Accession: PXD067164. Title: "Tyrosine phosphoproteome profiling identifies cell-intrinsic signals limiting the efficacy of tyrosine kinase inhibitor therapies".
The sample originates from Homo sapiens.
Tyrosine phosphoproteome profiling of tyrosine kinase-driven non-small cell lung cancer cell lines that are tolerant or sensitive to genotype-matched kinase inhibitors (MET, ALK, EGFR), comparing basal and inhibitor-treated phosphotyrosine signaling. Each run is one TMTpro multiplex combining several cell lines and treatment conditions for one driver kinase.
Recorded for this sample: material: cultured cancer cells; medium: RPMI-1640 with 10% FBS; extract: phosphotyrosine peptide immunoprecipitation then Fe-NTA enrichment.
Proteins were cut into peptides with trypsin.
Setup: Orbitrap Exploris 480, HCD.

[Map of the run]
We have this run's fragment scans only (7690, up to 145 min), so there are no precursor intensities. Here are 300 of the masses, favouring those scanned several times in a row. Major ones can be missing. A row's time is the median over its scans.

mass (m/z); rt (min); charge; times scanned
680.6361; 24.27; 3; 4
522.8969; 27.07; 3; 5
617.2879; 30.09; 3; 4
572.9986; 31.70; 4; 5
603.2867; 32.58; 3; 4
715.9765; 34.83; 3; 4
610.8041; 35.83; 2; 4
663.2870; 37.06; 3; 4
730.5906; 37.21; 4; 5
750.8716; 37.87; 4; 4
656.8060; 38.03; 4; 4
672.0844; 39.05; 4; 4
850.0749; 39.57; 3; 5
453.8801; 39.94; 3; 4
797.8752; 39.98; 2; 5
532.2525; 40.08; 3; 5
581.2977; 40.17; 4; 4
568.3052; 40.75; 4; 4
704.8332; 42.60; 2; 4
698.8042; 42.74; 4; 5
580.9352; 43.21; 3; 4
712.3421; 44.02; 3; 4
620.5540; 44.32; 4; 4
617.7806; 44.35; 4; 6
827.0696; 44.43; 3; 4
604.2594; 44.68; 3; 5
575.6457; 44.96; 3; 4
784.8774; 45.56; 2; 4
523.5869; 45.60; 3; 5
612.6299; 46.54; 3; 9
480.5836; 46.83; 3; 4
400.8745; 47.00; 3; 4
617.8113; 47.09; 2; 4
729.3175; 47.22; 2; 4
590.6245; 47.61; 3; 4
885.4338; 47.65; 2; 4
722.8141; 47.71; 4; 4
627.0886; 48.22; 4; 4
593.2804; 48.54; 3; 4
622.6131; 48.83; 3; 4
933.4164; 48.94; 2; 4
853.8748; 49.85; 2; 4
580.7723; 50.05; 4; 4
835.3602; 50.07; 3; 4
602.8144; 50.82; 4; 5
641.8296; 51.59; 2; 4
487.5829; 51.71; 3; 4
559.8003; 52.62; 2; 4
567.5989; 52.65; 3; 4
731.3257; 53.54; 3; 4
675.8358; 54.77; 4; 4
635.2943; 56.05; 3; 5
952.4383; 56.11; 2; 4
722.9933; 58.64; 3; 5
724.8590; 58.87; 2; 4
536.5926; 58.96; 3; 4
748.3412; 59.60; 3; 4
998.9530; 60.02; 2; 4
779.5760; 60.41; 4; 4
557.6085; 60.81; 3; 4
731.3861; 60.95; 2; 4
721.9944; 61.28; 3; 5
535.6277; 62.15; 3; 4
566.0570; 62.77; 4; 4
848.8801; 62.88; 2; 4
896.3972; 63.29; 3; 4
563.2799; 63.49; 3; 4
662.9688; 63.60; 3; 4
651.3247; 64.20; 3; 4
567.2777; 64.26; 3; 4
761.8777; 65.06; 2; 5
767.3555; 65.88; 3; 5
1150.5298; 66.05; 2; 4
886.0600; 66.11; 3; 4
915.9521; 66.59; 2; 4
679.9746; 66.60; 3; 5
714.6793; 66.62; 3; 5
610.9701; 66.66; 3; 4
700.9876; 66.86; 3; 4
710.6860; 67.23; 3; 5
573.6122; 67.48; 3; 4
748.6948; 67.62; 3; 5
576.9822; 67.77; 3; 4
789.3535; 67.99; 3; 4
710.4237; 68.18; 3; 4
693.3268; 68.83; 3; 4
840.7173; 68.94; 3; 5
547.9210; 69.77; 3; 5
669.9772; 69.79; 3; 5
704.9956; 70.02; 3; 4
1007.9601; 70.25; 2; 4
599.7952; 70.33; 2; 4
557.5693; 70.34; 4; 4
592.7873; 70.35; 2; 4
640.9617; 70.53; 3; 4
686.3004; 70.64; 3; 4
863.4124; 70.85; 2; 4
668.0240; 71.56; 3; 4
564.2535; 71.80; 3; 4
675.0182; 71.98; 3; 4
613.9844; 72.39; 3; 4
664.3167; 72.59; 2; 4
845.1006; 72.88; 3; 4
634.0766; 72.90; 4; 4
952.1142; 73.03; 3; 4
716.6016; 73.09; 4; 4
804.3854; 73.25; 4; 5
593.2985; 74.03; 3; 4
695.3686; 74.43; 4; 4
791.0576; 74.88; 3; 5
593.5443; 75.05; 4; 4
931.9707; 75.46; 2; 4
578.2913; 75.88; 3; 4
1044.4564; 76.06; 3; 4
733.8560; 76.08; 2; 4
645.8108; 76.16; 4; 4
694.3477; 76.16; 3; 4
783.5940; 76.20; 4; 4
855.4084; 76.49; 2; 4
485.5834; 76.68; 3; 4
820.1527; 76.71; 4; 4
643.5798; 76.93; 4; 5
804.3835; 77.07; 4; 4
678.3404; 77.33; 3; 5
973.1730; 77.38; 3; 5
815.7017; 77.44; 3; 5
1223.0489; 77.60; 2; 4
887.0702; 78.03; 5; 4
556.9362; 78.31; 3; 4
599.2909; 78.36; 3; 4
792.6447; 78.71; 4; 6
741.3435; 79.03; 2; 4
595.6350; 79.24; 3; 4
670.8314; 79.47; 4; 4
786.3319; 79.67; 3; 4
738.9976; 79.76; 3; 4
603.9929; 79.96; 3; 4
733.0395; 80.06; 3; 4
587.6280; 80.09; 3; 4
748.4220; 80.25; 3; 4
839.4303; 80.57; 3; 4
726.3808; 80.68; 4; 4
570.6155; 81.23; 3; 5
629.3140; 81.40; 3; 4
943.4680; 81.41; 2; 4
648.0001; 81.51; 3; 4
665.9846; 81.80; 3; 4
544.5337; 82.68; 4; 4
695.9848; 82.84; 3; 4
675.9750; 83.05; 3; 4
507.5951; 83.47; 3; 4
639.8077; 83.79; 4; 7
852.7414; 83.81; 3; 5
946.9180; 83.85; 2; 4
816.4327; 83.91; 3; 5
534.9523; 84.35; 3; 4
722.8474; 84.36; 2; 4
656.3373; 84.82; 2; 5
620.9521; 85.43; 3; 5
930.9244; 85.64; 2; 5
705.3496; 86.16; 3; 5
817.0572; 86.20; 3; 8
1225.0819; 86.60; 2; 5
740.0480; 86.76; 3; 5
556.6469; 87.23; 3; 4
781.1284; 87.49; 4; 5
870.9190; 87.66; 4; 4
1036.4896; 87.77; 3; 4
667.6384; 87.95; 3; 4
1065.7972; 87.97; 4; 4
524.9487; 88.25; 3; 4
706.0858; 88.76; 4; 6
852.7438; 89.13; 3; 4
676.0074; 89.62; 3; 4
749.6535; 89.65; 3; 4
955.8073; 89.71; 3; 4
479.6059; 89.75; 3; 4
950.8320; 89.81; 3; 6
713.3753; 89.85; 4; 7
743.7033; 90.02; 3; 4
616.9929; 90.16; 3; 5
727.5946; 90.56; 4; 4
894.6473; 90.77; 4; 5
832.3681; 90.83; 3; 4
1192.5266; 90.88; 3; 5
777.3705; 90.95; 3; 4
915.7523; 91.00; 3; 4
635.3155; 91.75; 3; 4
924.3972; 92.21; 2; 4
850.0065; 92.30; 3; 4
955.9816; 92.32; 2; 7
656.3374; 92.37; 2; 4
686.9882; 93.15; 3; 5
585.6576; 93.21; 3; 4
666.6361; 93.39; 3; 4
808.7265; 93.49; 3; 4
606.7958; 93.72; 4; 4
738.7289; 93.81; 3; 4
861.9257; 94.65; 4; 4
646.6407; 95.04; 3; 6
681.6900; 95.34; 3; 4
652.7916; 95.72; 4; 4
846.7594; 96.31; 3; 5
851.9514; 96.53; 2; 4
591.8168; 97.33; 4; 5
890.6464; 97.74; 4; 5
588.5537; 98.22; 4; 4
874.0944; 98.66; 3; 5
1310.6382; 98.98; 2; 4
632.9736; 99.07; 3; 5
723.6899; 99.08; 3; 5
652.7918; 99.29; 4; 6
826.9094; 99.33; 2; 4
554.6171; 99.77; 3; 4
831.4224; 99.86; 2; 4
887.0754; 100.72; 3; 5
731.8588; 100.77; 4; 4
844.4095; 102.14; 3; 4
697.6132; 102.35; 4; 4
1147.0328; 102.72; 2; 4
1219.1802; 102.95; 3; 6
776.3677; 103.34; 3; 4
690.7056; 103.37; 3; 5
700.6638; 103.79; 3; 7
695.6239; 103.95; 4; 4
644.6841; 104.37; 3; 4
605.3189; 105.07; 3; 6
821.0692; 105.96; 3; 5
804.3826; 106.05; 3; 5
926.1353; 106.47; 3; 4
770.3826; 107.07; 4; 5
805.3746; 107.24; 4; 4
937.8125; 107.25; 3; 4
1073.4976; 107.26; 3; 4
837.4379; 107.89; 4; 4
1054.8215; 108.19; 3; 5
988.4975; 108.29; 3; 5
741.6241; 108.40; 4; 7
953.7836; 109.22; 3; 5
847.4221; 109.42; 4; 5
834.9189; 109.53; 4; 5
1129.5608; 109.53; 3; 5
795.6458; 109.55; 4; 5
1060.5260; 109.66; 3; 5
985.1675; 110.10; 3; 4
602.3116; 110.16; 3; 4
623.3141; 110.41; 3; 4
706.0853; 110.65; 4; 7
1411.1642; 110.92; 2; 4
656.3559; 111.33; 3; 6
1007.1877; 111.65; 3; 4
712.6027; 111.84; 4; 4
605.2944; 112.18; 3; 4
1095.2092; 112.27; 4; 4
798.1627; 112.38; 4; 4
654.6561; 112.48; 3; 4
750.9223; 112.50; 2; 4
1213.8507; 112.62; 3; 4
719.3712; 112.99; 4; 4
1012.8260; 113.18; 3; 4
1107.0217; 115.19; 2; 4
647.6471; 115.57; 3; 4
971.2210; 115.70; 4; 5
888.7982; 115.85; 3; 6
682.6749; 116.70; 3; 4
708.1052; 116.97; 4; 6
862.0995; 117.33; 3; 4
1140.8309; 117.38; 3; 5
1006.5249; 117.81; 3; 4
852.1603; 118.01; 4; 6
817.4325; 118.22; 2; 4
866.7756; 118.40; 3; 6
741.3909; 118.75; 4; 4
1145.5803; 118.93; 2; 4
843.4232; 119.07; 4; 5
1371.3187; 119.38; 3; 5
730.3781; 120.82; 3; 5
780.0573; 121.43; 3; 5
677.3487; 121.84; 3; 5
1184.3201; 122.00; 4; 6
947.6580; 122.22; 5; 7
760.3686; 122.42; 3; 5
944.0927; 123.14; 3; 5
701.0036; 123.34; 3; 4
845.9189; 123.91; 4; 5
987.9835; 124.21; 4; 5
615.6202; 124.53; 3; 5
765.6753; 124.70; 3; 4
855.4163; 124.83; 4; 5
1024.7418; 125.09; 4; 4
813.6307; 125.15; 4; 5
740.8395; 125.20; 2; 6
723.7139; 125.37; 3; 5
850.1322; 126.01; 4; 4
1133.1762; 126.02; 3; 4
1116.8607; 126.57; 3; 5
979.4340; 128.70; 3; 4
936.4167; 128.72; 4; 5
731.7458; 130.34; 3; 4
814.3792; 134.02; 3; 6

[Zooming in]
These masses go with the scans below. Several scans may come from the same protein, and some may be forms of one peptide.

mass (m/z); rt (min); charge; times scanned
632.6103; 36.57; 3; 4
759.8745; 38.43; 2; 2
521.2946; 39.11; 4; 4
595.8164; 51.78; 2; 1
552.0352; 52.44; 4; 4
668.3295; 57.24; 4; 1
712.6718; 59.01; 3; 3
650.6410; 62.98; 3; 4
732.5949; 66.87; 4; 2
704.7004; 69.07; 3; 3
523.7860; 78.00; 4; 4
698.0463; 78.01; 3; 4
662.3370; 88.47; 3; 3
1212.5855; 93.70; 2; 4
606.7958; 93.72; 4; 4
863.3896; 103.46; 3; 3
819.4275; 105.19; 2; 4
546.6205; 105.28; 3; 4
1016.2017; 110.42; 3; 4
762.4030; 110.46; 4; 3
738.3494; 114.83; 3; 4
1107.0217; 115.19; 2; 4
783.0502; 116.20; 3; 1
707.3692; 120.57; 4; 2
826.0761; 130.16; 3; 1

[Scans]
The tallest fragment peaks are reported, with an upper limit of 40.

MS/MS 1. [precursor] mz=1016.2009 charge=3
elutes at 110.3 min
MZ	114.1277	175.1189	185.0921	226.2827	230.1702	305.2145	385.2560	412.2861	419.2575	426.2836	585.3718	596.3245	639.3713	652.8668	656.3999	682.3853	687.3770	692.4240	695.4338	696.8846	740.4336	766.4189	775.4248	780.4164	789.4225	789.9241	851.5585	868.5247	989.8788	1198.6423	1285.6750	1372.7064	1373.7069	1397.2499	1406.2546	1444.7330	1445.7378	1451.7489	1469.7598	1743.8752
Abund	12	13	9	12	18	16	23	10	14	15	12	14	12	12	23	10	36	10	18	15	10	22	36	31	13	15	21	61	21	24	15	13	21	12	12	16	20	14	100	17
Peak identities: y1 175.1189; int PS 185.0921; whole tag 305.2145; y3 385.2560; b1 419.2575; b2(2+) 426.2836; y5 585.3718; b4(2+) 596.3245; b5(2+) 652.8668; b6-H2O(2+) 687.3770; b7-H2O(2+) 780.4164; b7(2+) 789.4225; b7(2+) isotope 789.9241; b2 851.5585; y8 868.5247; y12 1198.6423; y13 1285.6750; y14 1372.7064; y14 isotope 1373.7069; y15-H2O 1451.7489; y15 1469.7598
Top hit: (tmtpro)-NK(tmtpro)PY(ph)ISWPSSGGSEPSVTVPLR
Confidence: 0.95
From: Serine/threonine-protein kinase MRCK beta (CDC42BPB, Q9Y5S2)

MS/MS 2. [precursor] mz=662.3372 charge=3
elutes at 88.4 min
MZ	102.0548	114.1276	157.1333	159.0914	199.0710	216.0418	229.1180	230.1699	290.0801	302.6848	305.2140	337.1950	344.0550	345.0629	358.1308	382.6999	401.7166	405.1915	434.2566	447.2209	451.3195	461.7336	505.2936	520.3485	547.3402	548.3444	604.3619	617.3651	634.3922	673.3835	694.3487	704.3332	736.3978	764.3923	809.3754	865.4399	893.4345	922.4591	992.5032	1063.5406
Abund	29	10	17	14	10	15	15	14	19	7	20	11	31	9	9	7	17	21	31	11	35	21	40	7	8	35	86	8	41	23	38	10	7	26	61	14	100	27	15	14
Peak identities: imm. E 102.0548; imm. Y(ph) 216.0418; int EV 229.1180; int C(cam)E 290.0801; whole tag 305.2140; y3(2+) 405.1915; b1 434.2566; y1 451.3195; y4(2+) 461.7336; b2 505.2936; b3 604.3619; y2 694.3487; a4 736.3978; b4 764.3923; y3 809.3754; a5 865.4399; b5 893.4345; y4 922.4591; b6 992.5032; b7 1063.5406
Top hit: (tmtpro)-EAVC(cam)EVALDY(ph)K(tmtpro)
Confidence: 0.99
From: Spectrin beta chain, non-erythrocytic 1 (SPTBN1, Q01082)

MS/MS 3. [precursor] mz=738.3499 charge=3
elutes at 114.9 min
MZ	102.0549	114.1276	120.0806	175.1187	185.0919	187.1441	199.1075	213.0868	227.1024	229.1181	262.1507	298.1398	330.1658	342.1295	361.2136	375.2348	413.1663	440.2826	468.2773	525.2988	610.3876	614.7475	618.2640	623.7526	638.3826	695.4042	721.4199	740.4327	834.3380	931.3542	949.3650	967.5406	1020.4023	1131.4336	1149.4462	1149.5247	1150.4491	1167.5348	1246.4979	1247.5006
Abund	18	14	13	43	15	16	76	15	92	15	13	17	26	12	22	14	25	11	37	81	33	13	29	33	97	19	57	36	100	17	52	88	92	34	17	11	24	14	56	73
Peak identities: imm. E 102.0549; y1 175.1187; int DP-CO 185.0919; int PE-CO 199.1075; int DP 213.0868; int PE 227.1024; int LD 229.1181; y2 262.1507; int PEA 298.1398; int TLD 330.1658; int DPE 342.1295; y3 375.2348; int DPEA 413.1663; a1 440.2826; b1 468.2773; b2 525.2988; a3 610.3876; y10-H2O(2+) 614.7475; y4 618.2640; y10(2+) 623.7526; b3 638.3826; b4-H2O 721.4199; y6 834.3380; y7-H2O 931.3542; y7 949.3650; b6 967.5406; y8 1020.4023; y9-H2O 1131.4336; y9 1149.4462; y9 isotope 1150.4491; y10 1246.4979; y10 isotope 1247.5006
Top hit: (tmtpro)-YGLTLDPEADSEY(ph)LSR
Confidence: 0.99
From: Supervillin (SVIL, O95425)

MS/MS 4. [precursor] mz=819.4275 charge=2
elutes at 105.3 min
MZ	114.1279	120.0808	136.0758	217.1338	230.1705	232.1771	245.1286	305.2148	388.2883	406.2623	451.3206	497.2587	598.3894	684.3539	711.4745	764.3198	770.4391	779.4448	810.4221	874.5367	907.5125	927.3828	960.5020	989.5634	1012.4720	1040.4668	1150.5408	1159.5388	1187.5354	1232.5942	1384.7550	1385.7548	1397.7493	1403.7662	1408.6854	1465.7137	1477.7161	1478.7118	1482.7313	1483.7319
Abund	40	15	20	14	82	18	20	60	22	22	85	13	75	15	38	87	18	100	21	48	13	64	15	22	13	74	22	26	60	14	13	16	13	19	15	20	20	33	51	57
Peak identities: imm. F 120.0808; imm. Y 136.0758; whole tag 305.2148; b1 406.2623; y1 451.3206; y2 598.3894; y3 711.4745; b3 764.3198; precursor-H3PO4(2+) 770.4391; precursor-H2O(2+) 810.4221; y4 874.5367; b4 927.3828; y5 989.5634; a5 1012.4720; b5 1040.4668; a6 1159.5388; b6 1187.5354; y6 1232.5942
Top hit: (tmtpro)-TY(ph)DYLFK(tmtpro)
Confidence: 0.99
From: Ras-related protein Rab-8A (RAB8A, P61006) (or a close relative)

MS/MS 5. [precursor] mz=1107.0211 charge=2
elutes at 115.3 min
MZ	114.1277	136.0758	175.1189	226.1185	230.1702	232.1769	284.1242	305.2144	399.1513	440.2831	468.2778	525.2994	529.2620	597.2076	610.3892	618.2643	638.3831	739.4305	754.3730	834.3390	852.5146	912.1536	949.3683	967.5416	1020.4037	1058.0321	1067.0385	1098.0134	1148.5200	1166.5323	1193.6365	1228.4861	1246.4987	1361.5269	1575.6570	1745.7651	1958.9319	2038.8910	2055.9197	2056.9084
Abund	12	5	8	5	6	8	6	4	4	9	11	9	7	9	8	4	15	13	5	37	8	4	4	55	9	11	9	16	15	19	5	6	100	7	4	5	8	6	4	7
The same neutral mass as scan 3, at another charge and at about the same time. Shared peaks include scan 3's b3, b6, y1, y4, y6, y7, y8 and y10.
Peak identities: imm. Y 136.0758; y1 175.1189; whole tag 305.2144; a1 440.2831; b1 468.2778; b2 525.2994; a3 610.3892; y4 618.2643; b3 638.3831; b4 739.4305; y6 834.3390; b5 852.5146; y7 949.3683; b6 967.5416; y8 1020.4037; precursor-H3PO4(2+) 1058.0321; precursor-H2O(2+) 1098.0134; b8 1193.6365; y10-H2O 1228.4861; y10 1246.4987; y11 1361.5269; y13 1575.6570; y15 1745.7651
Top hit: (tmtpro)-YGLTLDPEADSEY(ph)LSR
Confidence: 0.99
From: Supervillin (SVIL, O95425)

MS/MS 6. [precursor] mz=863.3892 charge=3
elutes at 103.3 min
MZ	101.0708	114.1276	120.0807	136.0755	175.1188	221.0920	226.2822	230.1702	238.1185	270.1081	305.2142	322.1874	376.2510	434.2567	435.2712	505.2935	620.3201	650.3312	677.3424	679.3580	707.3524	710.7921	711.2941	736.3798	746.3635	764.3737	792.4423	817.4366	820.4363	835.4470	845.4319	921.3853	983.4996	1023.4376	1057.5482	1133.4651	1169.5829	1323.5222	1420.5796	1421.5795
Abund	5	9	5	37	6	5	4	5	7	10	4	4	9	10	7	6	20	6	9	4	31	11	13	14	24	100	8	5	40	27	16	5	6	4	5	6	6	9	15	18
Peak identities: imm. Q 101.0708; imm. F 120.0807; imm. Y 136.0755; y1 175.1188; int PGD 270.1081; whole tag 305.2142; y2 322.1874; b1 434.2567; y3 435.2712; b3 650.3312; a4 679.3580; b4 707.3524; y11(2+) 710.7921; y11(2+) isotope 711.2941; a5 792.4423; b5 820.4363; y6 921.3853; b6 983.4996; y8-H2O 1133.4651; y10 1323.5222; y11 1420.5796; y11 isotope 1421.5795
Top hit: (tmtpro)-ESEGLYGQPGDETY(ph)QDIFR
Confidence: 0.99
From: Arf-GAP with coiled-coil, ANK repeat and PH domain-containing protein 2 (ACAP2, Q15057)

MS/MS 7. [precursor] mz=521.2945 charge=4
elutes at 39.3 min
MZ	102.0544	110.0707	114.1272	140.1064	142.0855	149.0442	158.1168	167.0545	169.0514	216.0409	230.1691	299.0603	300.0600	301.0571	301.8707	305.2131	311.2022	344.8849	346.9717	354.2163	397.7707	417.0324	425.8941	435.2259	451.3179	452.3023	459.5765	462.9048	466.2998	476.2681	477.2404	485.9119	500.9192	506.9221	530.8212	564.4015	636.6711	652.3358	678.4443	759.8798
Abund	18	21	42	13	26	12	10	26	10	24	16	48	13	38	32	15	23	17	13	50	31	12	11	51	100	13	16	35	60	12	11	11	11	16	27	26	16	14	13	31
Peak identities: imm. E 102.0544; imm. H 110.0707; imm. Y(ph) 216.0409; whole tag 305.2131; b3(3+) 311.2022; b4(3+) 354.2163; b2(2+) 397.7707; b5(3+) 435.2259; y1 451.3179; b3(2+) 466.2998; b7(3+) 506.9221; b4(2+) 530.8212; y2 564.4015; b5(2+) 652.3358; y3 678.4443; b7(2+) 759.8798
Top hit: (tmtpro)-K(tmtpro)GHEY(ph)TNIK(tmtpro)
Confidence: 0.99
From: Tyrosine-protein phosphatase non-receptor type 11 (PTPN11, Q06124)

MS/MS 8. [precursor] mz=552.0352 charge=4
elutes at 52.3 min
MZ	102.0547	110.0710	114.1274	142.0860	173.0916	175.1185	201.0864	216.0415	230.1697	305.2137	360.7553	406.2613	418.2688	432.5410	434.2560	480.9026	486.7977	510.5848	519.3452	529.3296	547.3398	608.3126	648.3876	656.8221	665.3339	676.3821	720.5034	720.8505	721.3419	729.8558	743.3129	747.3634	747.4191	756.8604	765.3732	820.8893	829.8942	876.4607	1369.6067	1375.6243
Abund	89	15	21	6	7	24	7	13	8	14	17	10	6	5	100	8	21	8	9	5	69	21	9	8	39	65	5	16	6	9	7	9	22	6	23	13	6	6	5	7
Peak identities: imm. E 102.0547; imm. H 110.0710; int EA-CO 173.0916; y1 175.1185; int EA 201.0864; imm. Y(ph) 216.0415; whole tag 305.2137; y3(2+) 360.7553; a1 406.2613; y4(2+) 418.2688; b1 434.2560; y5(2+) 486.7977; y9(3+) 510.5848; a2 519.3452; b2-H2O 529.3296; b2 547.3398; y6(2+) 608.3126; a3 648.3876; y7-NH3(2+) 656.8221; y7(2+) 665.3339; b3 676.3821; y3 720.5034; y8-H2O(2+) 720.8505; y8-NH3(2+) 721.3419; y8(2+) 729.8558; b9(2+) 743.3129; b4 747.4191; y9-NH3(2+) 756.8604; y9(2+) 765.3732; y10-H2O(2+) 820.8893; y10(2+) 829.8942; b5 876.4607
Top hit: (tmtpro)-ELEAENY(ph)HDIK(tmtpro)R
Confidence: 0.99
From: Spectrin beta chain, non-erythrocytic 1 (SPTBN1, Q01082)

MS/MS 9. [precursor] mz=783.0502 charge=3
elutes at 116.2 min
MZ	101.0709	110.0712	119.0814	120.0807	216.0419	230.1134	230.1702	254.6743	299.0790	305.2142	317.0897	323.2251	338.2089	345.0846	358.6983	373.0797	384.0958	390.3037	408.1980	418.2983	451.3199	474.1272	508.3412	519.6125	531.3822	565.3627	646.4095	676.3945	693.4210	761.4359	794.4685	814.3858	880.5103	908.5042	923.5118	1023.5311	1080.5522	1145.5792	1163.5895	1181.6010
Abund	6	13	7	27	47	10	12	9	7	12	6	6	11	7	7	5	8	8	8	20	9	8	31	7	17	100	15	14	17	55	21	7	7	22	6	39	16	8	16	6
Peak identities: imm. Q 101.0709; imm. F 120.0807; imm. Y(ph) 216.0419; int TQ 230.1134; y2(2+) 254.6743; whole tag 305.2142; int TY(ph)-CO 317.0897; int TY(ph) 345.0846; int Y(ph)E 373.0797; a1 390.3037; b1 418.2983; y1 451.3199; int TY(ph)E 474.1272; y2 508.3412; b2 531.3822; y3 565.3627; b3 646.4095; y4-NH3 676.3945; y4 693.4210; b4 761.4359; y5 794.4685; a5 880.5103; b5 908.5042; y6 923.5118; b6 1023.5311; b7 1080.5522; b8-H2O 1163.5895; b8 1181.6010
Top hit: (tmtpro)-LLDDFDGTY(ph)ETQGGK(tmtpro)
Confidence: 0.98
From: Ephrin type-A receptor 1 (EPHA1, P21709)

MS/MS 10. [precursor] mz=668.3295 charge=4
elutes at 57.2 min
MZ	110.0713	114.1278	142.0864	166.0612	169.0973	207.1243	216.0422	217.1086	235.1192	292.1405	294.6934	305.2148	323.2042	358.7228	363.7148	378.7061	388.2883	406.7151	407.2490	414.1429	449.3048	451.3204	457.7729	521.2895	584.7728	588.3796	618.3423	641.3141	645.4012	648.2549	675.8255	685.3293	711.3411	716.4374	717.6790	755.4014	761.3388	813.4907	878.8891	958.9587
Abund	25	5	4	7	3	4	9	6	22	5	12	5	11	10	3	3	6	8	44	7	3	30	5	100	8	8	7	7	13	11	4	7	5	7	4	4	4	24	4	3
Peak identities: imm. H 110.0713; int PA 169.0973; int PH-CO 207.1243; imm. Y(ph) 216.0422; int PH 235.1192; int PHG 292.1405; y2(2+) 294.6934; whole tag 305.2148; y3(2+) 323.2042; y4(2+) 358.7228; b5(2+) 406.7151; y5(2+) 407.2490; int GLY(ph) 414.1429; y1 451.3204; y6(2+) 457.7729; b2 521.2895; b7(2+) 584.7728; y2 588.3796; b3 618.3423; b8(2+) 641.3141; y3 645.4012; int PHGLY(ph) 648.2549; b9-H2O(2+) 675.8255; y4 716.4374; b4 755.4014; int PHGLY(ph)L 761.3388; y5 813.4907; b13(2+) 878.8891
Top hit: (tmtpro)-TDPHGLY(ph)LSC(cam)NGGTPAGHK(tmtpro)
Confidence: 0.99
From: Serine/threonine-protein kinase PAK 6 (PAK6, Q9NQU5)

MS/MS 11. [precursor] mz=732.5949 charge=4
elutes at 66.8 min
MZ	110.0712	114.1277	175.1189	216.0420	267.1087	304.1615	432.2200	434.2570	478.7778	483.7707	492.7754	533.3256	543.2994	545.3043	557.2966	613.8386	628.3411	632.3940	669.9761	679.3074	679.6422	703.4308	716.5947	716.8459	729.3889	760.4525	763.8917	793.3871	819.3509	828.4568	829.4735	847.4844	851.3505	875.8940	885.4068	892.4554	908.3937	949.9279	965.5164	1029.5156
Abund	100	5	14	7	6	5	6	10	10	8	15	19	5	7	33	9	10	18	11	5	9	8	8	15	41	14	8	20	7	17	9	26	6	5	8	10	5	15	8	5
Peak identities: imm. H 110.0712; y1 175.1189; imm. Y(ph) 216.0420; int HE 267.1087; y2 304.1615; y3 432.2200; b1 434.2570; b7-H2O(2+) 483.7707; b7(2+) 492.7754; b2 533.3256; y4 545.3043; b8(2+) 557.2966; b9(2+) 613.8386; y5-CH4SO 628.3411; b3 632.3940; b15(3+) 679.3074; b15(3+) isotope 679.6422; b4 703.4308; precursor-CH4SO(4+) 716.5947; precursor-CH4SO(4+) isotope 716.8459; y6-CH4SO 729.3889; b5 760.4525; b12(2+) 763.8917; y6 793.3871; y13-CH4SO(2+) 819.3509; y7-CH4SO 828.4568; b6-H2O 829.4735; b6 847.4844; y13(2+) 851.3505; b13(2+) 885.4068; y7 892.4554; b14(2+) 949.9279; y8-CH4SO 965.5164; y8 1029.5156
Top hit: (tmtpro)-EVVAGSHELGQDY(ph)EHVTM(ox)LQER
Confidence: 0.99
From: Spectrin beta chain, non-erythrocytic 1 (SPTBN1, Q01082)

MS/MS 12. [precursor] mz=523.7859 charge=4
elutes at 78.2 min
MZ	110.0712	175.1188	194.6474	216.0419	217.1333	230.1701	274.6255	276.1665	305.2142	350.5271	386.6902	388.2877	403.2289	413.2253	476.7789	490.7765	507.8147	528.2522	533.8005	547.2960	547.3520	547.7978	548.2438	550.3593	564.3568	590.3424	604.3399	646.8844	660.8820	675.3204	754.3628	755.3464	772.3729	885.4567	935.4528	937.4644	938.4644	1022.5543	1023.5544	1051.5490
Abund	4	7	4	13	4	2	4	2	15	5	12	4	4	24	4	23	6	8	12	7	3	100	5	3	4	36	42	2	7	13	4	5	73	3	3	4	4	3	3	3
Peak identities: imm. H 110.0712; y1 175.1188; imm. Y(ph) 216.0419; y2 276.1665; whole tag 305.2142; y6(2+) 386.6902; y3 413.2253; b2(2+) 490.7765; y4 528.2522; int K(tmtpro)N 547.3520; b3(2+) 547.7978; b1 548.2438; b4(2+) 604.3399; b5(2+) 660.8820; y5 675.3204; y6-H2O 754.3628; y6-NH3 755.3464; y6 772.3729; y7 885.4567
Top hit: (tmtpro)-Y(ph)K(tmtpro)NILPFDHTR
Confidence: 0.99
From: Tyrosine-protein phosphatase non-receptor type 11 (PTPN11, Q06124)

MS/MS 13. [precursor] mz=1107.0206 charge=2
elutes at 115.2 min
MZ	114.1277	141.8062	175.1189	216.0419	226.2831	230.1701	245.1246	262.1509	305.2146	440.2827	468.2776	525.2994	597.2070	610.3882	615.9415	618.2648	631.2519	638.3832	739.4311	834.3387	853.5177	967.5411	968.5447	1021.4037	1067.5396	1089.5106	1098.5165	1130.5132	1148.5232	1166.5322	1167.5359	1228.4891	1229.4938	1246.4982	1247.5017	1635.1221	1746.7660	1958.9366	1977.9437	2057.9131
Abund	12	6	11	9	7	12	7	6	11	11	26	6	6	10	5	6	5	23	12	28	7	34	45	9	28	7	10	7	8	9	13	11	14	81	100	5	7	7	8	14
Same precursor as scan 5 and at about the same time. Shared peaks include that scan's b2, b3, b4, b6, y1, y4, y6 and y10.
Peak identities: y1 175.1189; imm. Y(ph) 216.0419; y2-NH3 245.1246; y2 262.1509; whole tag 305.2146; a1 440.2827; b1 468.2776; b2 525.2994; a3 610.3882; y4 618.2648; b3 638.3832; b4 739.4311; y6 834.3387; b6 967.5411; precursor-NH3(2+) 1098.5165; y10-H2O 1228.4891; y10-H2O isotope 1229.4938; y10 1246.4982; y10 isotope 1247.5017
Top hit: (tmtpro)-YGLTLDPEADSEY(ph)LSR
Confidence: 0.98
From: Supervillin (SVIL, O95425)

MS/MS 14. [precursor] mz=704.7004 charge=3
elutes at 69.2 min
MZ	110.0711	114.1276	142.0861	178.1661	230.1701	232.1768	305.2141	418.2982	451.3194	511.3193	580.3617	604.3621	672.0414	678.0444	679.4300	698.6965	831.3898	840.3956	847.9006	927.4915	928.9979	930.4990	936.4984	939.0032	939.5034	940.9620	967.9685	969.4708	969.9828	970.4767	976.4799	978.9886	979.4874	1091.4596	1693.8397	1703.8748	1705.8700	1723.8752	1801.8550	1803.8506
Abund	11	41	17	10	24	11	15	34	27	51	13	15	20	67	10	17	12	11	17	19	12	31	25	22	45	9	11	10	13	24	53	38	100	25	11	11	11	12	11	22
Peak identities: whole tag 305.2141; b1 418.2982; y1 451.3194; y6(2+) 511.3193; y2 580.3617; b3 604.3621; precursor-H3PO4(3+) 672.0414; y3 679.4300; precursor-H2O(3+) 698.6965; b11(2+) 831.3898; y11(2+) 847.9006; b6 1091.4596
Top hit: (tmtpro)-LGEY(ph)EDVSRVEK(tmtpro)
Confidence: 0.99
From: Tubulin-folding cofactor B (TBCB, Q99426)

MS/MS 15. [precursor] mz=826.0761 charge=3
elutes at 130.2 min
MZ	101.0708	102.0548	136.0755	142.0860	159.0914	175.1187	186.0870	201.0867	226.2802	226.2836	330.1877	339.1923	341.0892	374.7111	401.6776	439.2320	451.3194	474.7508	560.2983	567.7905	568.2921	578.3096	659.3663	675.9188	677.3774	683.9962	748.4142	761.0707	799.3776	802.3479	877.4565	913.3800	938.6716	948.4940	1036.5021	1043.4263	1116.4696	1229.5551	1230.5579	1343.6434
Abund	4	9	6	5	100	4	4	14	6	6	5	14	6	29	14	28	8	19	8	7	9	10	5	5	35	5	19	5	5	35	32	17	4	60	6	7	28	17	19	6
Peak identities: imm. Q 101.0708; imm. E 102.0548; imm. Y 136.0755; imm. W 159.0914; y1 175.1187; int GQ 186.0870; int AE 201.0867; int PY(ph) 341.0892; y6(2+) 401.6776; b3-H2O 560.2983; b3 578.3096; b4-H2O 659.3663; b4 677.3774; b5 748.4142; y6 802.3479; b6 877.4565; y7-H2O 913.3800; b7 948.4940; y9 1116.4696; y10 1229.5551; y10 isotope 1230.5579
Top hit: (tmtpro)-DASVAEAWLLGQEPY(ph)LSSR
Confidence: 0.99
From: Spectrin beta chain, non-erythrocytic 1 (SPTBN1, Q01082)

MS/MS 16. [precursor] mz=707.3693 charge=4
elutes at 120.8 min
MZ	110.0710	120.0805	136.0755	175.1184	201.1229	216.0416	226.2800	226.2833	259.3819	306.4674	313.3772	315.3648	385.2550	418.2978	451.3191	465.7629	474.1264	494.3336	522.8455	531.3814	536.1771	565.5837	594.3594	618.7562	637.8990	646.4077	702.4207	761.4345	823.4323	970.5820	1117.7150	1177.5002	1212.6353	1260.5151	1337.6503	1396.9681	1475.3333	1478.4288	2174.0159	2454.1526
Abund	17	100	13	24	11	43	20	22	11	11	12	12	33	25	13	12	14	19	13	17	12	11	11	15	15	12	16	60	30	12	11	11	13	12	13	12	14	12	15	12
Compared with scan 9, the neutral mass is about 479.32 Da heavier. The peaks in common include scan 9's b1, b2, b3 and b4. Moved by the same mass, divided by the ion's charge: scan 9's y2(2+) to 494.3336 (y6(2+) here).
Peak identities: imm. F 120.0805; imm. Y 136.0755; y1 175.1184; imm. Y(ph) 216.0416; y3 385.2550; b1 418.2978; int TY(ph)E 474.1264; y6(2+) 494.3336; y7(2+) 522.8455; b2 531.3814; b3 646.4077; b4 761.4345; y11(2+) 823.4323
Top hit: (tmtpro)-LLDDFDGTY(ph)ETQGGK(tmtpro)IPIR
Confidence: 0.90
Not ruled out: (tmtpro)-LLDDFDGTYET(ph)QGGK(tmtpro)IPIR [0.05]
The site of the modification is ambiguous.
From: Ephrin type-A receptor 1 (EPHA1, P21709)

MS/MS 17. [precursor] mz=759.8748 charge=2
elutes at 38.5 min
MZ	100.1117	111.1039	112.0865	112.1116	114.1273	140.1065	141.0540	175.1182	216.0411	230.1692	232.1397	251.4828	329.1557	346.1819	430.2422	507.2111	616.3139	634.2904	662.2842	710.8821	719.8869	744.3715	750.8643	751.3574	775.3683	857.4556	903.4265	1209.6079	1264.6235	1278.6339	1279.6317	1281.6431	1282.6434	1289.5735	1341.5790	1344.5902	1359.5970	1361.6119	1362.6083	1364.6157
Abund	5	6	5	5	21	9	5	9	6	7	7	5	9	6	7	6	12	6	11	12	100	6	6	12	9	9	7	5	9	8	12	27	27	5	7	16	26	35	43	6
Peak identities: imm. R-NH3 112.0865; y1 175.1182; imm. Y(ph) 216.0411; y2 232.1397; y3-NH3 329.1557; y3 346.1819; y6 616.3139; a3 634.2904; b3 662.2842; precursor-H3PO4(2+) 710.8821; y7 744.3715; precursor-H2O(2+) 750.8643; precursor-NH3(2+) 751.3574; b4 775.3683; y8 857.4556; b5 903.4265
Top hit: (tmtpro)-GGY(ph)LQGNVNGR
Confidence: 0.99
From: Cystine/glutamate transporter (SLC7A11, Q9UPY5)

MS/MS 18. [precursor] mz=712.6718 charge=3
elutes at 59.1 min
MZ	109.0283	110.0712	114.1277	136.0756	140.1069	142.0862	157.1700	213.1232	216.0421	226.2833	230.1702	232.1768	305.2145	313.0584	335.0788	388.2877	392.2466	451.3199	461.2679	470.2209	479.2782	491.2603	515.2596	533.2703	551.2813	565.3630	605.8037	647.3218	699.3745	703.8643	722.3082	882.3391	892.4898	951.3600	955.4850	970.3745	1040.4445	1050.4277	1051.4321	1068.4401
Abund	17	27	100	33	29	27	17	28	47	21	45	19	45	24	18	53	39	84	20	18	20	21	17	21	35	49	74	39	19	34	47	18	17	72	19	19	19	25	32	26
Peak identities: imm. Y 136.0756; imm. Y(ph) 216.0421; whole tag 305.2145; b1 392.2466; y1 451.3199; b2-H2O 461.2679; b2 479.2782; y2 565.3630; b3 722.3082; b4 882.3391; b5-H2O 951.3600; y5 955.4850; a6 1040.4445; b6-H2O 1050.4277; b6-H2O isotope 1051.4321; b6 1068.4401
Top hit: (tmtpro)-SSY(ph)C(cam)SVIENM(ox)NK(tmtpro)
Confidence: 0.99
From: Ankycorbin (RAI14, Q9P0K7)

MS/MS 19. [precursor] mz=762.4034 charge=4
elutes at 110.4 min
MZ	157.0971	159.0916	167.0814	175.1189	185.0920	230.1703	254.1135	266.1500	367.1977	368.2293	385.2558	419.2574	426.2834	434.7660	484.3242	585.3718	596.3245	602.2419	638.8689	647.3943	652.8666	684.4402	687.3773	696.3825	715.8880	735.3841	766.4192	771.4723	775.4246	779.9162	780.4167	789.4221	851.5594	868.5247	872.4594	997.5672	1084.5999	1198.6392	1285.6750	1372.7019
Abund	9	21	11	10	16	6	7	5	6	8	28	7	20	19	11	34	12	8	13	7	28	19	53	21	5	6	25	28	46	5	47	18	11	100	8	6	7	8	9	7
Same neutral mass as scan 1, at another charge and at about the same time. Recurring here: that scan's b7(2+), y1, y3, y5, y8, y12, y13 and y14.
Peak identities: int PS-CO 157.0971; imm. W 159.0916; int PS-H2O 167.0814; y1 175.1189; int PS 185.0920; y3-NH3 368.2293; y3 385.2558; b1 419.2574; b2(2+) 426.2834; y8(2+) 434.7660; y4 484.3242; y5 585.3718; b4(2+) 596.3245; b5(2+) 652.8666; y6 684.4402; b6-H2O(2+) 687.3773; b6(2+) 696.3825; y15(2+) 735.3841; y7 771.4723; b7-H2O(2+) 780.4167; b7(2+) 789.4221; b2 851.5594; y8 868.5247; b9-H2O(2+) 872.4594; y9 997.5672; y10 1084.5999; y12 1198.6392; y13 1285.6750; y14 1372.7019
Top hit: (tmtpro)-NK(tmtpro)PY(ph)ISWPSSGGSEPSVTVPLR
Confidence: 0.99
From: Serine/threonine-protein kinase MRCK beta (CDC42BPB, Q9Y5S2)

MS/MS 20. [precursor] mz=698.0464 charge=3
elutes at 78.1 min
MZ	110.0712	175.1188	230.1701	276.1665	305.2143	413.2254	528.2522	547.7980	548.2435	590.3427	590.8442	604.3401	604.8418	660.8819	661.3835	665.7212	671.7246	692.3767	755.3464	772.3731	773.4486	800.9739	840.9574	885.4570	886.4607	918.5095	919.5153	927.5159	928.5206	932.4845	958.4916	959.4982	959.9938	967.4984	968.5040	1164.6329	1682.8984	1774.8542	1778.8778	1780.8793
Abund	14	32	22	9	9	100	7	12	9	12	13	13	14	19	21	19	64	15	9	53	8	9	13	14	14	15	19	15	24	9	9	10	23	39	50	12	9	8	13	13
Same neutral mass as scan 12, at another charge and at about the same time. Shared peaks include that scan's b4(2+), b5(2+), y1, y2, y3, y4, y6 and y7.
Peak identities: imm. H 110.0712; y1 175.1188; y2 276.1665; whole tag 305.2143; y3 413.2254; y4 528.2522; b3(2+) 547.7980; b1 548.2435; b4(2+) 604.3401; b4(2+) isotope 604.8418; b5(2+) 660.8819; b5(2+) isotope 661.3835; precursor-NH3(3+) 692.3767; y6-NH3 755.3464; y6 772.3731; y7 885.4570; y7 isotope 886.4607
Top hit: (tmtpro)-Y(ph)K(tmtpro)NILPFDHTR
Confidence: 0.99
From: Tyrosine-protein phosphatase non-receptor type 11 (PTPN11, Q06124)

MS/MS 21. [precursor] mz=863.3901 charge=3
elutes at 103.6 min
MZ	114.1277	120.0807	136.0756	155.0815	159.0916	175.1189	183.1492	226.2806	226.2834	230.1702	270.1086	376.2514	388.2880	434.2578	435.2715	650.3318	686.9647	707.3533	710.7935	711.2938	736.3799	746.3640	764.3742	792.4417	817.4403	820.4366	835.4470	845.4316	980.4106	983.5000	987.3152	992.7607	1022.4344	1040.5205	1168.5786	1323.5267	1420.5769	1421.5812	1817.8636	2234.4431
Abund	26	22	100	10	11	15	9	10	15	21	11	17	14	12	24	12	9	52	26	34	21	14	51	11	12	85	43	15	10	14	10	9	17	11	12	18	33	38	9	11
The same precursor as scan 6 and at about the same time. Shared peaks include that scan's b4, b5, b6, y1, y3, y10, y11 and y11(2+).
Peak identities: imm. F 120.0807; imm. Y 136.0756; int PG 155.0815; y1 175.1189; int PGD 270.1086; b1 434.2578; y3 435.2715; b3 650.3318; b4 707.3533; y11(2+) 710.7935; y11(2+) isotope 711.2938; a5 792.4417; b5 820.4366; b6 983.5000; y7 1022.4344; b7 1040.5205; b8 1168.5786; y10 1323.5267; y11 1420.5769; y11 isotope 1421.5812
Top hit: (tmtpro)-ESEGLYGQPGDETY(ph)QDIFR
Confidence: 0.99
From: Arf-GAP with coiled-coil, ANK repeat and PH domain-containing protein 2 (ACAP2, Q15057)

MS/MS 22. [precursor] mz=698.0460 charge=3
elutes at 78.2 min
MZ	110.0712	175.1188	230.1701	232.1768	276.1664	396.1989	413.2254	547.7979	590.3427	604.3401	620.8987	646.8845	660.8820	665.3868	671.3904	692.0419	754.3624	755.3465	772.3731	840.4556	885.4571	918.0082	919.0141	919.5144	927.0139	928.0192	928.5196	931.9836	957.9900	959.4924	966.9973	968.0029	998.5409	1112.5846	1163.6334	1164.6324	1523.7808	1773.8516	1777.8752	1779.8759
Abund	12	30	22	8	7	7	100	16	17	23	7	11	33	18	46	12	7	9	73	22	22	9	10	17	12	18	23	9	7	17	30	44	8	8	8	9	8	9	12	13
The same precursor as scan 20 and at about the same time. Recurring here: that scan's b3(2+), b4(2+), b5(2+), y1, y2, y3, y6 and y7.
Peak identities: imm. H 110.0712; y1 175.1188; y2 276.1664; y3-NH3 396.1989; y3 413.2254; b3(2+) 547.7979; b4(2+) 604.3401; b5(2+) 660.8820; precursor-H3PO4(3+) 665.3868; precursor-H2O(3+) 692.0419; y6-H2O 754.3624; y6-NH3 755.3465; y6 772.3731; b8(2+) 840.4556; y7 885.4571; y8 998.5409; y9 1112.5846
Top hit: (tmtpro)-Y(ph)K(tmtpro)NILPFDHTR
Confidence: 0.99
From: Tyrosine-protein phosphatase non-receptor type 11 (PTPN11, Q06124)

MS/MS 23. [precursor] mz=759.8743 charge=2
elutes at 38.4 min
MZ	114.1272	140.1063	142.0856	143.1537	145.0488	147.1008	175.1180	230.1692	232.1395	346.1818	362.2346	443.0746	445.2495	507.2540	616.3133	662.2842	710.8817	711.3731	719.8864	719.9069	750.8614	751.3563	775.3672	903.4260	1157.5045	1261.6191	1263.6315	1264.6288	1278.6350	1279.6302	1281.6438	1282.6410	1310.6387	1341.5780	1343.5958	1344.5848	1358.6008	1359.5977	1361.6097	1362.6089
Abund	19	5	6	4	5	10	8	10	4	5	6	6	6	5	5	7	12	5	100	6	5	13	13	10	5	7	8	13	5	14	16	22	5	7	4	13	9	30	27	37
The same precursor as scan 17 and at about the same time. Recurring here: scan 17's b3, b4, b5, y1, y2, y3 and y6.
Peak identities: y1 175.1180; y2 232.1395; y3 346.1818; b1 362.2346; y4 445.2495; y6 616.3133; b3 662.2842; precursor-H3PO4(2+) 710.8817; precursor-H2O(2+) 750.8614; precursor-NH3(2+) 751.3563; b4 775.3672; b5 903.4260; y10 1157.5045
Top hit: (tmtpro)-GGY(ph)LQGNVNGR
Confidence: 0.99
From: Cystine/glutamate transporter (SLC7A11, Q9UPY5)

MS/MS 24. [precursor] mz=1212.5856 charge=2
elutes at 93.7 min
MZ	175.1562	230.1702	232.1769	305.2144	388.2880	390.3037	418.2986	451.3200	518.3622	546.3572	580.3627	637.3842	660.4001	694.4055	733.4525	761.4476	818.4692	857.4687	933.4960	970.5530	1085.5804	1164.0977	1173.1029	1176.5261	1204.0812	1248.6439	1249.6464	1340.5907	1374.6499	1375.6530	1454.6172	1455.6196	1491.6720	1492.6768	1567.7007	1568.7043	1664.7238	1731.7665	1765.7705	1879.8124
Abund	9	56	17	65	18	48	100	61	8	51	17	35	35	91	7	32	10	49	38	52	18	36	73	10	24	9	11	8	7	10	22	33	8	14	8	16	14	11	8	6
Peak identities: whole tag 305.2144; a1 390.3037; b1 418.2986; y1 451.3200; a2 518.3622; b2 546.3572; y2 580.3627; y3 637.3842; b3 660.4001; y4 694.4055; a4 733.4525; b4 761.4476; b5 818.4692; y5 857.4687; b6 933.4960; y6 970.5530; y7 1085.5804; b7 1176.5261; precursor-NH3(2+) 1204.0812; y8 1248.6439; y8 isotope 1249.6464; b9 1454.6172; b9 isotope 1455.6196; y9 1491.6720; y9 isotope 1492.6768; b10 1567.7007
Top hit: (tmtpro)-IQNTGDY(ph)YDLYGGEK(tmtpro)
Confidence: 0.99
From: Tyrosine-protein phosphatase non-receptor type 11 (PTPN11, Q06124)

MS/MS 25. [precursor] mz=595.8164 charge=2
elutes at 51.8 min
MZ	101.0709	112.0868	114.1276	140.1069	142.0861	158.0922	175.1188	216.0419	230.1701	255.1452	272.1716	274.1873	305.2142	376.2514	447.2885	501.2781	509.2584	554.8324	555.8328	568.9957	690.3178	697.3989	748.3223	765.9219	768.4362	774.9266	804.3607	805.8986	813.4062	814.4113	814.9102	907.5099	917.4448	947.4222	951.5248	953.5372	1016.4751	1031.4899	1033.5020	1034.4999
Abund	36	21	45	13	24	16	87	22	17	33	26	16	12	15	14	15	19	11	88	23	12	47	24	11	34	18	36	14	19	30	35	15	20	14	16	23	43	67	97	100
Peak identities: imm. R-NH3 112.0868; y1-NH3 158.0922; y1 175.1188; imm. Y(ph) 216.0419; y2 274.1873; whole tag 305.2142; b1 376.2514; b2 447.2885; b3 690.3178; b4 804.3607; b5 917.4448
Top hit: (tmtpro)-AAY(ph)NLVR
Confidence: 0.99
From: Coactosin-like protein (COTL1, Q14019)

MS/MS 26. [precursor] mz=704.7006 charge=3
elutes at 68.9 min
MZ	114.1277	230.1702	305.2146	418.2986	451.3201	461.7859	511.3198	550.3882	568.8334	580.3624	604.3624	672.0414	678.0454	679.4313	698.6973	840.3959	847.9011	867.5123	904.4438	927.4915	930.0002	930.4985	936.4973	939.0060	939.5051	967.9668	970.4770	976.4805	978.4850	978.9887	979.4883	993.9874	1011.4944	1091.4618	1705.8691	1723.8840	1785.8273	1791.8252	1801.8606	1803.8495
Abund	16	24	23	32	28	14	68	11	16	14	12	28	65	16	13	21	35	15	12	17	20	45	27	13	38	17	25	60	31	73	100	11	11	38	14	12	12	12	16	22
Same precursor as scan 14 and at about the same time. Recurring here: scan 14's b1, b3, b6, y1, y2, y3, y6(2+) and y11(2+).
Peak identities: whole tag 305.2146; b1 418.2986; y1 451.3201; y5(2+) 461.7859; y6(2+) 511.3198; y7(2+) 568.8334; y2 580.3624; b3 604.3624; precursor-H3PO4(3+) 672.0414; y3 679.4313; precursor-H2O(3+) 698.6973; y11(2+) 847.9011; b6 1091.4618
Top hit: (tmtpro)-LGEY(ph)EDVSRVEK(tmtpro)
Confidence: 0.99
From: Tubulin-folding cofactor B (TBCB, Q99426)

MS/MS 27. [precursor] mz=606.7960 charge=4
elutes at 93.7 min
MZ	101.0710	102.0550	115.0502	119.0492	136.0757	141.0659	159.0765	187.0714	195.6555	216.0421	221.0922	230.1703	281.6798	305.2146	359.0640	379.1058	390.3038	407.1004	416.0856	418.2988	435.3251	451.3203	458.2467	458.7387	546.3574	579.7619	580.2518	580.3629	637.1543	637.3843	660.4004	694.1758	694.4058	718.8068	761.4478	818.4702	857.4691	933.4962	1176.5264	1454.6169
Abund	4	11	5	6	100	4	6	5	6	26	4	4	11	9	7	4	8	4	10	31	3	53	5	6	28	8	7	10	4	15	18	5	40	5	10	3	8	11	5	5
The same neutral mass as scan 24, at another charge and at about the same time. Recurring here: scan 24's b6, b7, b9, y1, y2, y3, y4 and y5.
Peak identities: imm. Q 101.0710; imm. E 102.0550; int GG 115.0502; imm. Y 136.0757; int TG-H2O 141.0659; int TG 159.0765; int GE 187.0714; imm. Y(ph) 216.0421; int YG 221.0922; y2-H2O(2+) 281.6798; whole tag 305.2146; int DY(ph) 359.0640; int Y(ph)Y-CO 379.1058; a1 390.3038; int Y(ph)Y 407.1004; int GDY(ph) 416.0856; b1 418.2988; y1 451.3203; b2 546.3574; y2 580.3629; int DY(ph)YD 637.1543; y3 637.3843; b3 660.4004; y4 694.4058; b4 761.4478; b5 818.4702; y5 857.4691; b6 933.4962; b7 1176.5264; b9 1454.6169
Top hit: (tmtpro)-IQNTGDY(ph)YDLYGGEK(tmtpro)
Confidence: 0.90
Not ruled out: (tmtpro)-IQNTGDYY(ph)DLYGGEK(tmtpro) [0.05]
The site of the modification is ambiguous.
From: Tyrosine-protein phosphatase non-receptor type 11 (PTPN11, Q06124)

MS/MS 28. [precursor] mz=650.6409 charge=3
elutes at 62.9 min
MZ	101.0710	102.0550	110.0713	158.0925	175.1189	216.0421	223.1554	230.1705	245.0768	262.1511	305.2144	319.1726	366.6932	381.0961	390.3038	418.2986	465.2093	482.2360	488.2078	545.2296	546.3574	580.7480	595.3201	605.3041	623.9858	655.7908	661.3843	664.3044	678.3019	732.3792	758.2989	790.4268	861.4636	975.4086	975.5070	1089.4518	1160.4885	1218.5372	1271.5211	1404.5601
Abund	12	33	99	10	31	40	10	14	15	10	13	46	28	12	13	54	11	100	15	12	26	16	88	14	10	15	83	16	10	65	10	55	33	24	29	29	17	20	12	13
Peak identities: imm. Q 101.0710; imm. E 102.0550; imm. H 110.0713; y1-NH3 158.0925; y1 175.1189; imm. Y(ph) 216.0421; int DE 245.0768; y2 262.1511; whole tag 305.2144; y3 319.1726; y6(2+) 366.6932; int Y(ph)H 381.0961; a1 390.3038; b1 418.2986; y4-NH3 465.2093; y4 482.2360; y7(2+) 488.2078; y8(2+) 545.2296; b2 546.3574; y9(2+) 580.7480; y5 595.3201; b3 661.3843; b8(2+) 678.3019; y6 732.3792; y12-NH3(2+) 758.2989; b4 790.4268; b5 861.4636; y7 975.4086; b6 975.5070; y8 1089.4518; y9 1160.4885; b7 1218.5372; y10-H2O 1271.5211; y11 1404.5601
Top hit: (tmtpro)-LQDEANY(ph)HLYGSR
Confidence: 0.99
From: Receptor-interacting serine/threonine-protein kinase 1 (RIPK1, Q13546)

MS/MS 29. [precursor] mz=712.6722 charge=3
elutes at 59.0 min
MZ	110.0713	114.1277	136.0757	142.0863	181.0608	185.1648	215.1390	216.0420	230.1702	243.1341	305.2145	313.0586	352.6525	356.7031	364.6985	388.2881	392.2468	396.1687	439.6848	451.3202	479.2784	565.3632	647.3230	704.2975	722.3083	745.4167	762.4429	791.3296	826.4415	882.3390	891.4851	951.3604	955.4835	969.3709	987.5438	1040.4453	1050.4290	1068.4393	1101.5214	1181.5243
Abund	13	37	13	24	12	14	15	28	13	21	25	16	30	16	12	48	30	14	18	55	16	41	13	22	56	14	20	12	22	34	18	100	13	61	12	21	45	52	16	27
The same precursor as scan 18 and at about the same time. The peaks in common include that scan's b1, b2, b3, b4, b6, y1, y2 and y5.
Peak identities: imm. Y 136.0757; int IE-CO 215.1390; imm. Y(ph) 216.0420; int IE 243.1341; whole tag 305.2145; y3(2+) 356.7031; b1 392.2468; y1 451.3202; b2 479.2784; y2 565.3632; b3-H2O 704.2975; b3 722.3083; y4-CH4SO 762.4429; y4 826.4415; b4 882.3390; y5-CH4SO 891.4851; b5-H2O 951.3604; y5 955.4835; b5 969.3709; a6 1040.4453; b6-H2O 1050.4290; b6 1068.4393; b7 1181.5243
Top hit: (tmtpro)-SSY(ph)C(cam)SVIENM(ox)NK(tmtpro)
Confidence: 0.99
From: Ankycorbin (RAI14, Q9P0K7)

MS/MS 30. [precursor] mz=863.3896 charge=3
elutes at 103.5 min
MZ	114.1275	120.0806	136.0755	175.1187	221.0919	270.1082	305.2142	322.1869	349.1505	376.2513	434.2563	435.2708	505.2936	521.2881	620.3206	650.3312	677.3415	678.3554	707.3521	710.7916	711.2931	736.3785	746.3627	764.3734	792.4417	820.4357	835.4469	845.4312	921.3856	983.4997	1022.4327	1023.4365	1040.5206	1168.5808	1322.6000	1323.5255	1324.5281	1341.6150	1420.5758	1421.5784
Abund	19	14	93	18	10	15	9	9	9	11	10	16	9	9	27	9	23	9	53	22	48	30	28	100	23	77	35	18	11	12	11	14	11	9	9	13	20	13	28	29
The same precursor as scan 6 and at about the same time. The peaks in common include scan 6's b6, y1, y2, y3, y6, y10, y11 and y11(2+).
Peak identities: imm. F 120.0806; imm. Y 136.0755; y1 175.1187; int YG 221.0919; int PGD 270.1082; whole tag 305.2142; y2 322.1869; int YGQ 349.1505; b1 434.2563; y3 435.2708; b2 521.2881; b3 650.3312; y5 678.3554; b4 707.3521; y11(2+) 710.7916; a5 792.4417; b5 820.4357; y6 921.3856; b6 983.4997; y7 1022.4327; y7 isotope 1023.4365; b7 1040.5206; b8 1168.5808; y10 1323.5255; y10 isotope 1324.5281; y11 1420.5758; y11 isotope 1421.5784
Top hit: (tmtpro)-ESEGLYGQPGDETY(ph)QDIFR
Confidence: 0.99
From: Arf-GAP with coiled-coil, ANK repeat and PH domain-containing protein 2 (ACAP2, Q15057)

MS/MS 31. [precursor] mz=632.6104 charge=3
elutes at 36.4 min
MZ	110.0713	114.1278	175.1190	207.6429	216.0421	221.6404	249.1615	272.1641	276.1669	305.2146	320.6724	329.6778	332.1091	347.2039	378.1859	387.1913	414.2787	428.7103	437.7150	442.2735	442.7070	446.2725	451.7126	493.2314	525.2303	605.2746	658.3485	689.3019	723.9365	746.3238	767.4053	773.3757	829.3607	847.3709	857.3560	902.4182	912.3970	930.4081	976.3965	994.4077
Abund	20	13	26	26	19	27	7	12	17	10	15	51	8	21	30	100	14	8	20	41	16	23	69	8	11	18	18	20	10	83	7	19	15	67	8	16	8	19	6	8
Peak identities: imm. H 110.0713; y1 175.1190; imm. Y(ph) 216.0421; b1(2+) 221.6404; b2(2+) 272.1641; y2 276.1669; whole tag 305.2146; b3-H2O(2+) 320.6724; b3(2+) 329.6778; int TDD 332.1091; y3 347.2039; b4-H2O(2+) 378.1859; b4(2+) 387.1913; a1 414.2787; b1 442.2735; b5-H2O(2+) 442.7070; y4 446.2725; b5(2+) 451.7126; b6(2+) 525.2303; b3 658.3485; y5 689.3019; y6 746.3238; b4 773.3757; y7-H2O 829.3607; y7 847.3709; b5 902.4182; y8-CH4SO 930.4081; y8-H2O 976.3965; y8 994.4077
Top hit: (tmtpro)-HTDDEM(ox)TGY(ph)VATR
Confidence: 0.99
From: Mitogen-activated protein kinase 14 (MAPK14, Q16539)

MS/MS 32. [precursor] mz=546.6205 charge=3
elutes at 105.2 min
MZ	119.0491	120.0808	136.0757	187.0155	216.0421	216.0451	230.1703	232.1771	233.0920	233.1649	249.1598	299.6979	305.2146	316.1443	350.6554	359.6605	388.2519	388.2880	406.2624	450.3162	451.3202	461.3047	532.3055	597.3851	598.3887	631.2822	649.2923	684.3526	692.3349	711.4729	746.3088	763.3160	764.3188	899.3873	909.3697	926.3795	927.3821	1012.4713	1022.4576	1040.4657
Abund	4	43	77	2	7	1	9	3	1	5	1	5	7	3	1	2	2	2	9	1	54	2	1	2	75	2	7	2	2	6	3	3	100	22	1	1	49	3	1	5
Same neutral mass as scan 4, in a different charge state and at about the same time. Recurring here: scan 4's b1, b3, b4, b5, y1, y2 and y3.
Peak identities: imm. F 120.0808; imm. Y 136.0757; imm. Y(ph) 216.0421; y2(2+) 299.6979; whole tag 305.2146; b1 406.2624; y1 451.3202; y2 598.3887; b2-H2O 631.2822; b2 649.2923; y3 711.4729; b3-H2O 746.3088; b3 764.3188; a4 899.3873; b4-H2O 909.3697; b4 927.3821; a5 1012.4713; b5-H2O 1022.4576; b5 1040.4657
Top hit: (tmtpro)-TY(ph)DYLFK(tmtpro)
Confidence: 0.99
From: Ras-related protein Rab-8A (RAB8A, P61006) (or a close relative)

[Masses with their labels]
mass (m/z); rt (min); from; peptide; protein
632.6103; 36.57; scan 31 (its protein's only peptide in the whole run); (tmtpro)-HTDDEM(ox)TGY(ph)VATR; MAPK14 (rests on one peptide)
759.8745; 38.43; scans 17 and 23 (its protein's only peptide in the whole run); (tmtpro)-GGY(ph)LQGNVNGR; SLC7A11 (rests on one peptide)
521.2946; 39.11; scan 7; (tmtpro)-K(tmtpro)GHEY(ph)TNIK(tmtpro); PTPN11
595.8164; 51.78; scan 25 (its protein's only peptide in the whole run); (tmtpro)-AAY(ph)NLVR; COTL1 (rests on one peptide)
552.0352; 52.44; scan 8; (tmtpro)-ELEAENY(ph)HDIK(tmtpro)R; SPTBN1
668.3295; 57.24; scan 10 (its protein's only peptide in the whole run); (tmtpro)-TDPHGLY(ph)LSC(cam)NGGTPAGHK(tmtpro); PAK6 (rests on one peptide)
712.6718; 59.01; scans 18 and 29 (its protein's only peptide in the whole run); (tmtpro)-SSY(ph)C(cam)SVIENM(ox)NK(tmtpro); RAI14 (rests on one peptide)
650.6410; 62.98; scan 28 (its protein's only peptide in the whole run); (tmtpro)-LQDEANY(ph)HLYGSR; RIPK1 (rests on one peptide)
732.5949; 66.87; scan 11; (tmtpro)-EVVAGSHELGQDY(ph)EHVTM(ox)LQER; SPTBN1
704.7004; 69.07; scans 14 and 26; (tmtpro)-LGEY(ph)EDVSRVEK(tmtpro); TBCB
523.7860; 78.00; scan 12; (tmtpro)-Y(ph)K(tmtpro)NILPFDHTR; PTPN11
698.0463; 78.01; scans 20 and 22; (tmtpro)-Y(ph)K(tmtpro)NILPFDHTR; PTPN11
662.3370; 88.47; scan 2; (tmtpro)-EAVC(cam)EVALDY(ph)K(tmtpro); SPTBN1
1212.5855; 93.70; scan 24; (tmtpro)-IQNTGDY(ph)YDLYGGEK(tmtpro); PTPN11
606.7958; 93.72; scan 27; (tmtpro)-IQNTGDY(ph)YDLYGGEK(tmtpro) (site uncertain); PTPN11
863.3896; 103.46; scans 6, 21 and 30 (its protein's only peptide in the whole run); (tmtpro)-ESEGLYGQPGDETY(ph)QDIFR; ACAP2 (rests on one peptide)
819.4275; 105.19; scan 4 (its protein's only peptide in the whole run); (tmtpro)-TY(ph)DYLFK(tmtpro); RAB8A (or a close relative) (rests on one peptide)
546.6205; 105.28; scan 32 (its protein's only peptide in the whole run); (tmtpro)-TY(ph)DYLFK(tmtpro); RAB8A (or a close relative) (rests on one peptide)
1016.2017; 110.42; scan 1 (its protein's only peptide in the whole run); (tmtpro)-NK(tmtpro)PY(ph)ISWPSSGGSEPSVTVPLR; CDC42BPB (rests on one peptide)
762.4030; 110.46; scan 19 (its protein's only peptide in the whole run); (tmtpro)-NK(tmtpro)PY(ph)ISWPSSGGSEPSVTVPLR; CDC42BPB (rests on one peptide)
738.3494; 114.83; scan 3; (tmtpro)-YGLTLDPEADSEY(ph)LSR; SVIL
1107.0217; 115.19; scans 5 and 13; (tmtpro)-YGLTLDPEADSEY(ph)LSR; SVIL
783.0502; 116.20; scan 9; (tmtpro)-LLDDFDGTY(ph)ETQGGK(tmtpro); EPHA1
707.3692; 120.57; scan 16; (tmtpro)-LLDDFDGTY(ph)ETQGGK(tmtpro)IPIR (site uncertain); EPHA1
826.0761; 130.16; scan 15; (tmtpro)-DASVAEAWLLGQEPY(ph)LSSR; SPTBN1

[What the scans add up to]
- Scans 2, 8, 11 and 15: 4 peptides of Spectrin beta chain, non-erythrocytic 1 (SPTBN1, Q01082). These scans cover residues 487-498, 1718-1739, 2025-2043 and 2259-2269 of its 2364 residues.
- Scans 7, 12, 20, 22, 24 and 27: 3 peptides of Tyrosine-protein phosphatase non-receptor type 11 (PTPN11, Q06124). These scans cover residues 56-70, 279-289 and 538-546 of its 593 residues.
- Scans 9 and 16: 2 peptides of Ephrin type-A receptor 1 (EPHA1, P21709). These scans cover residues 773-791 of its 976 residues.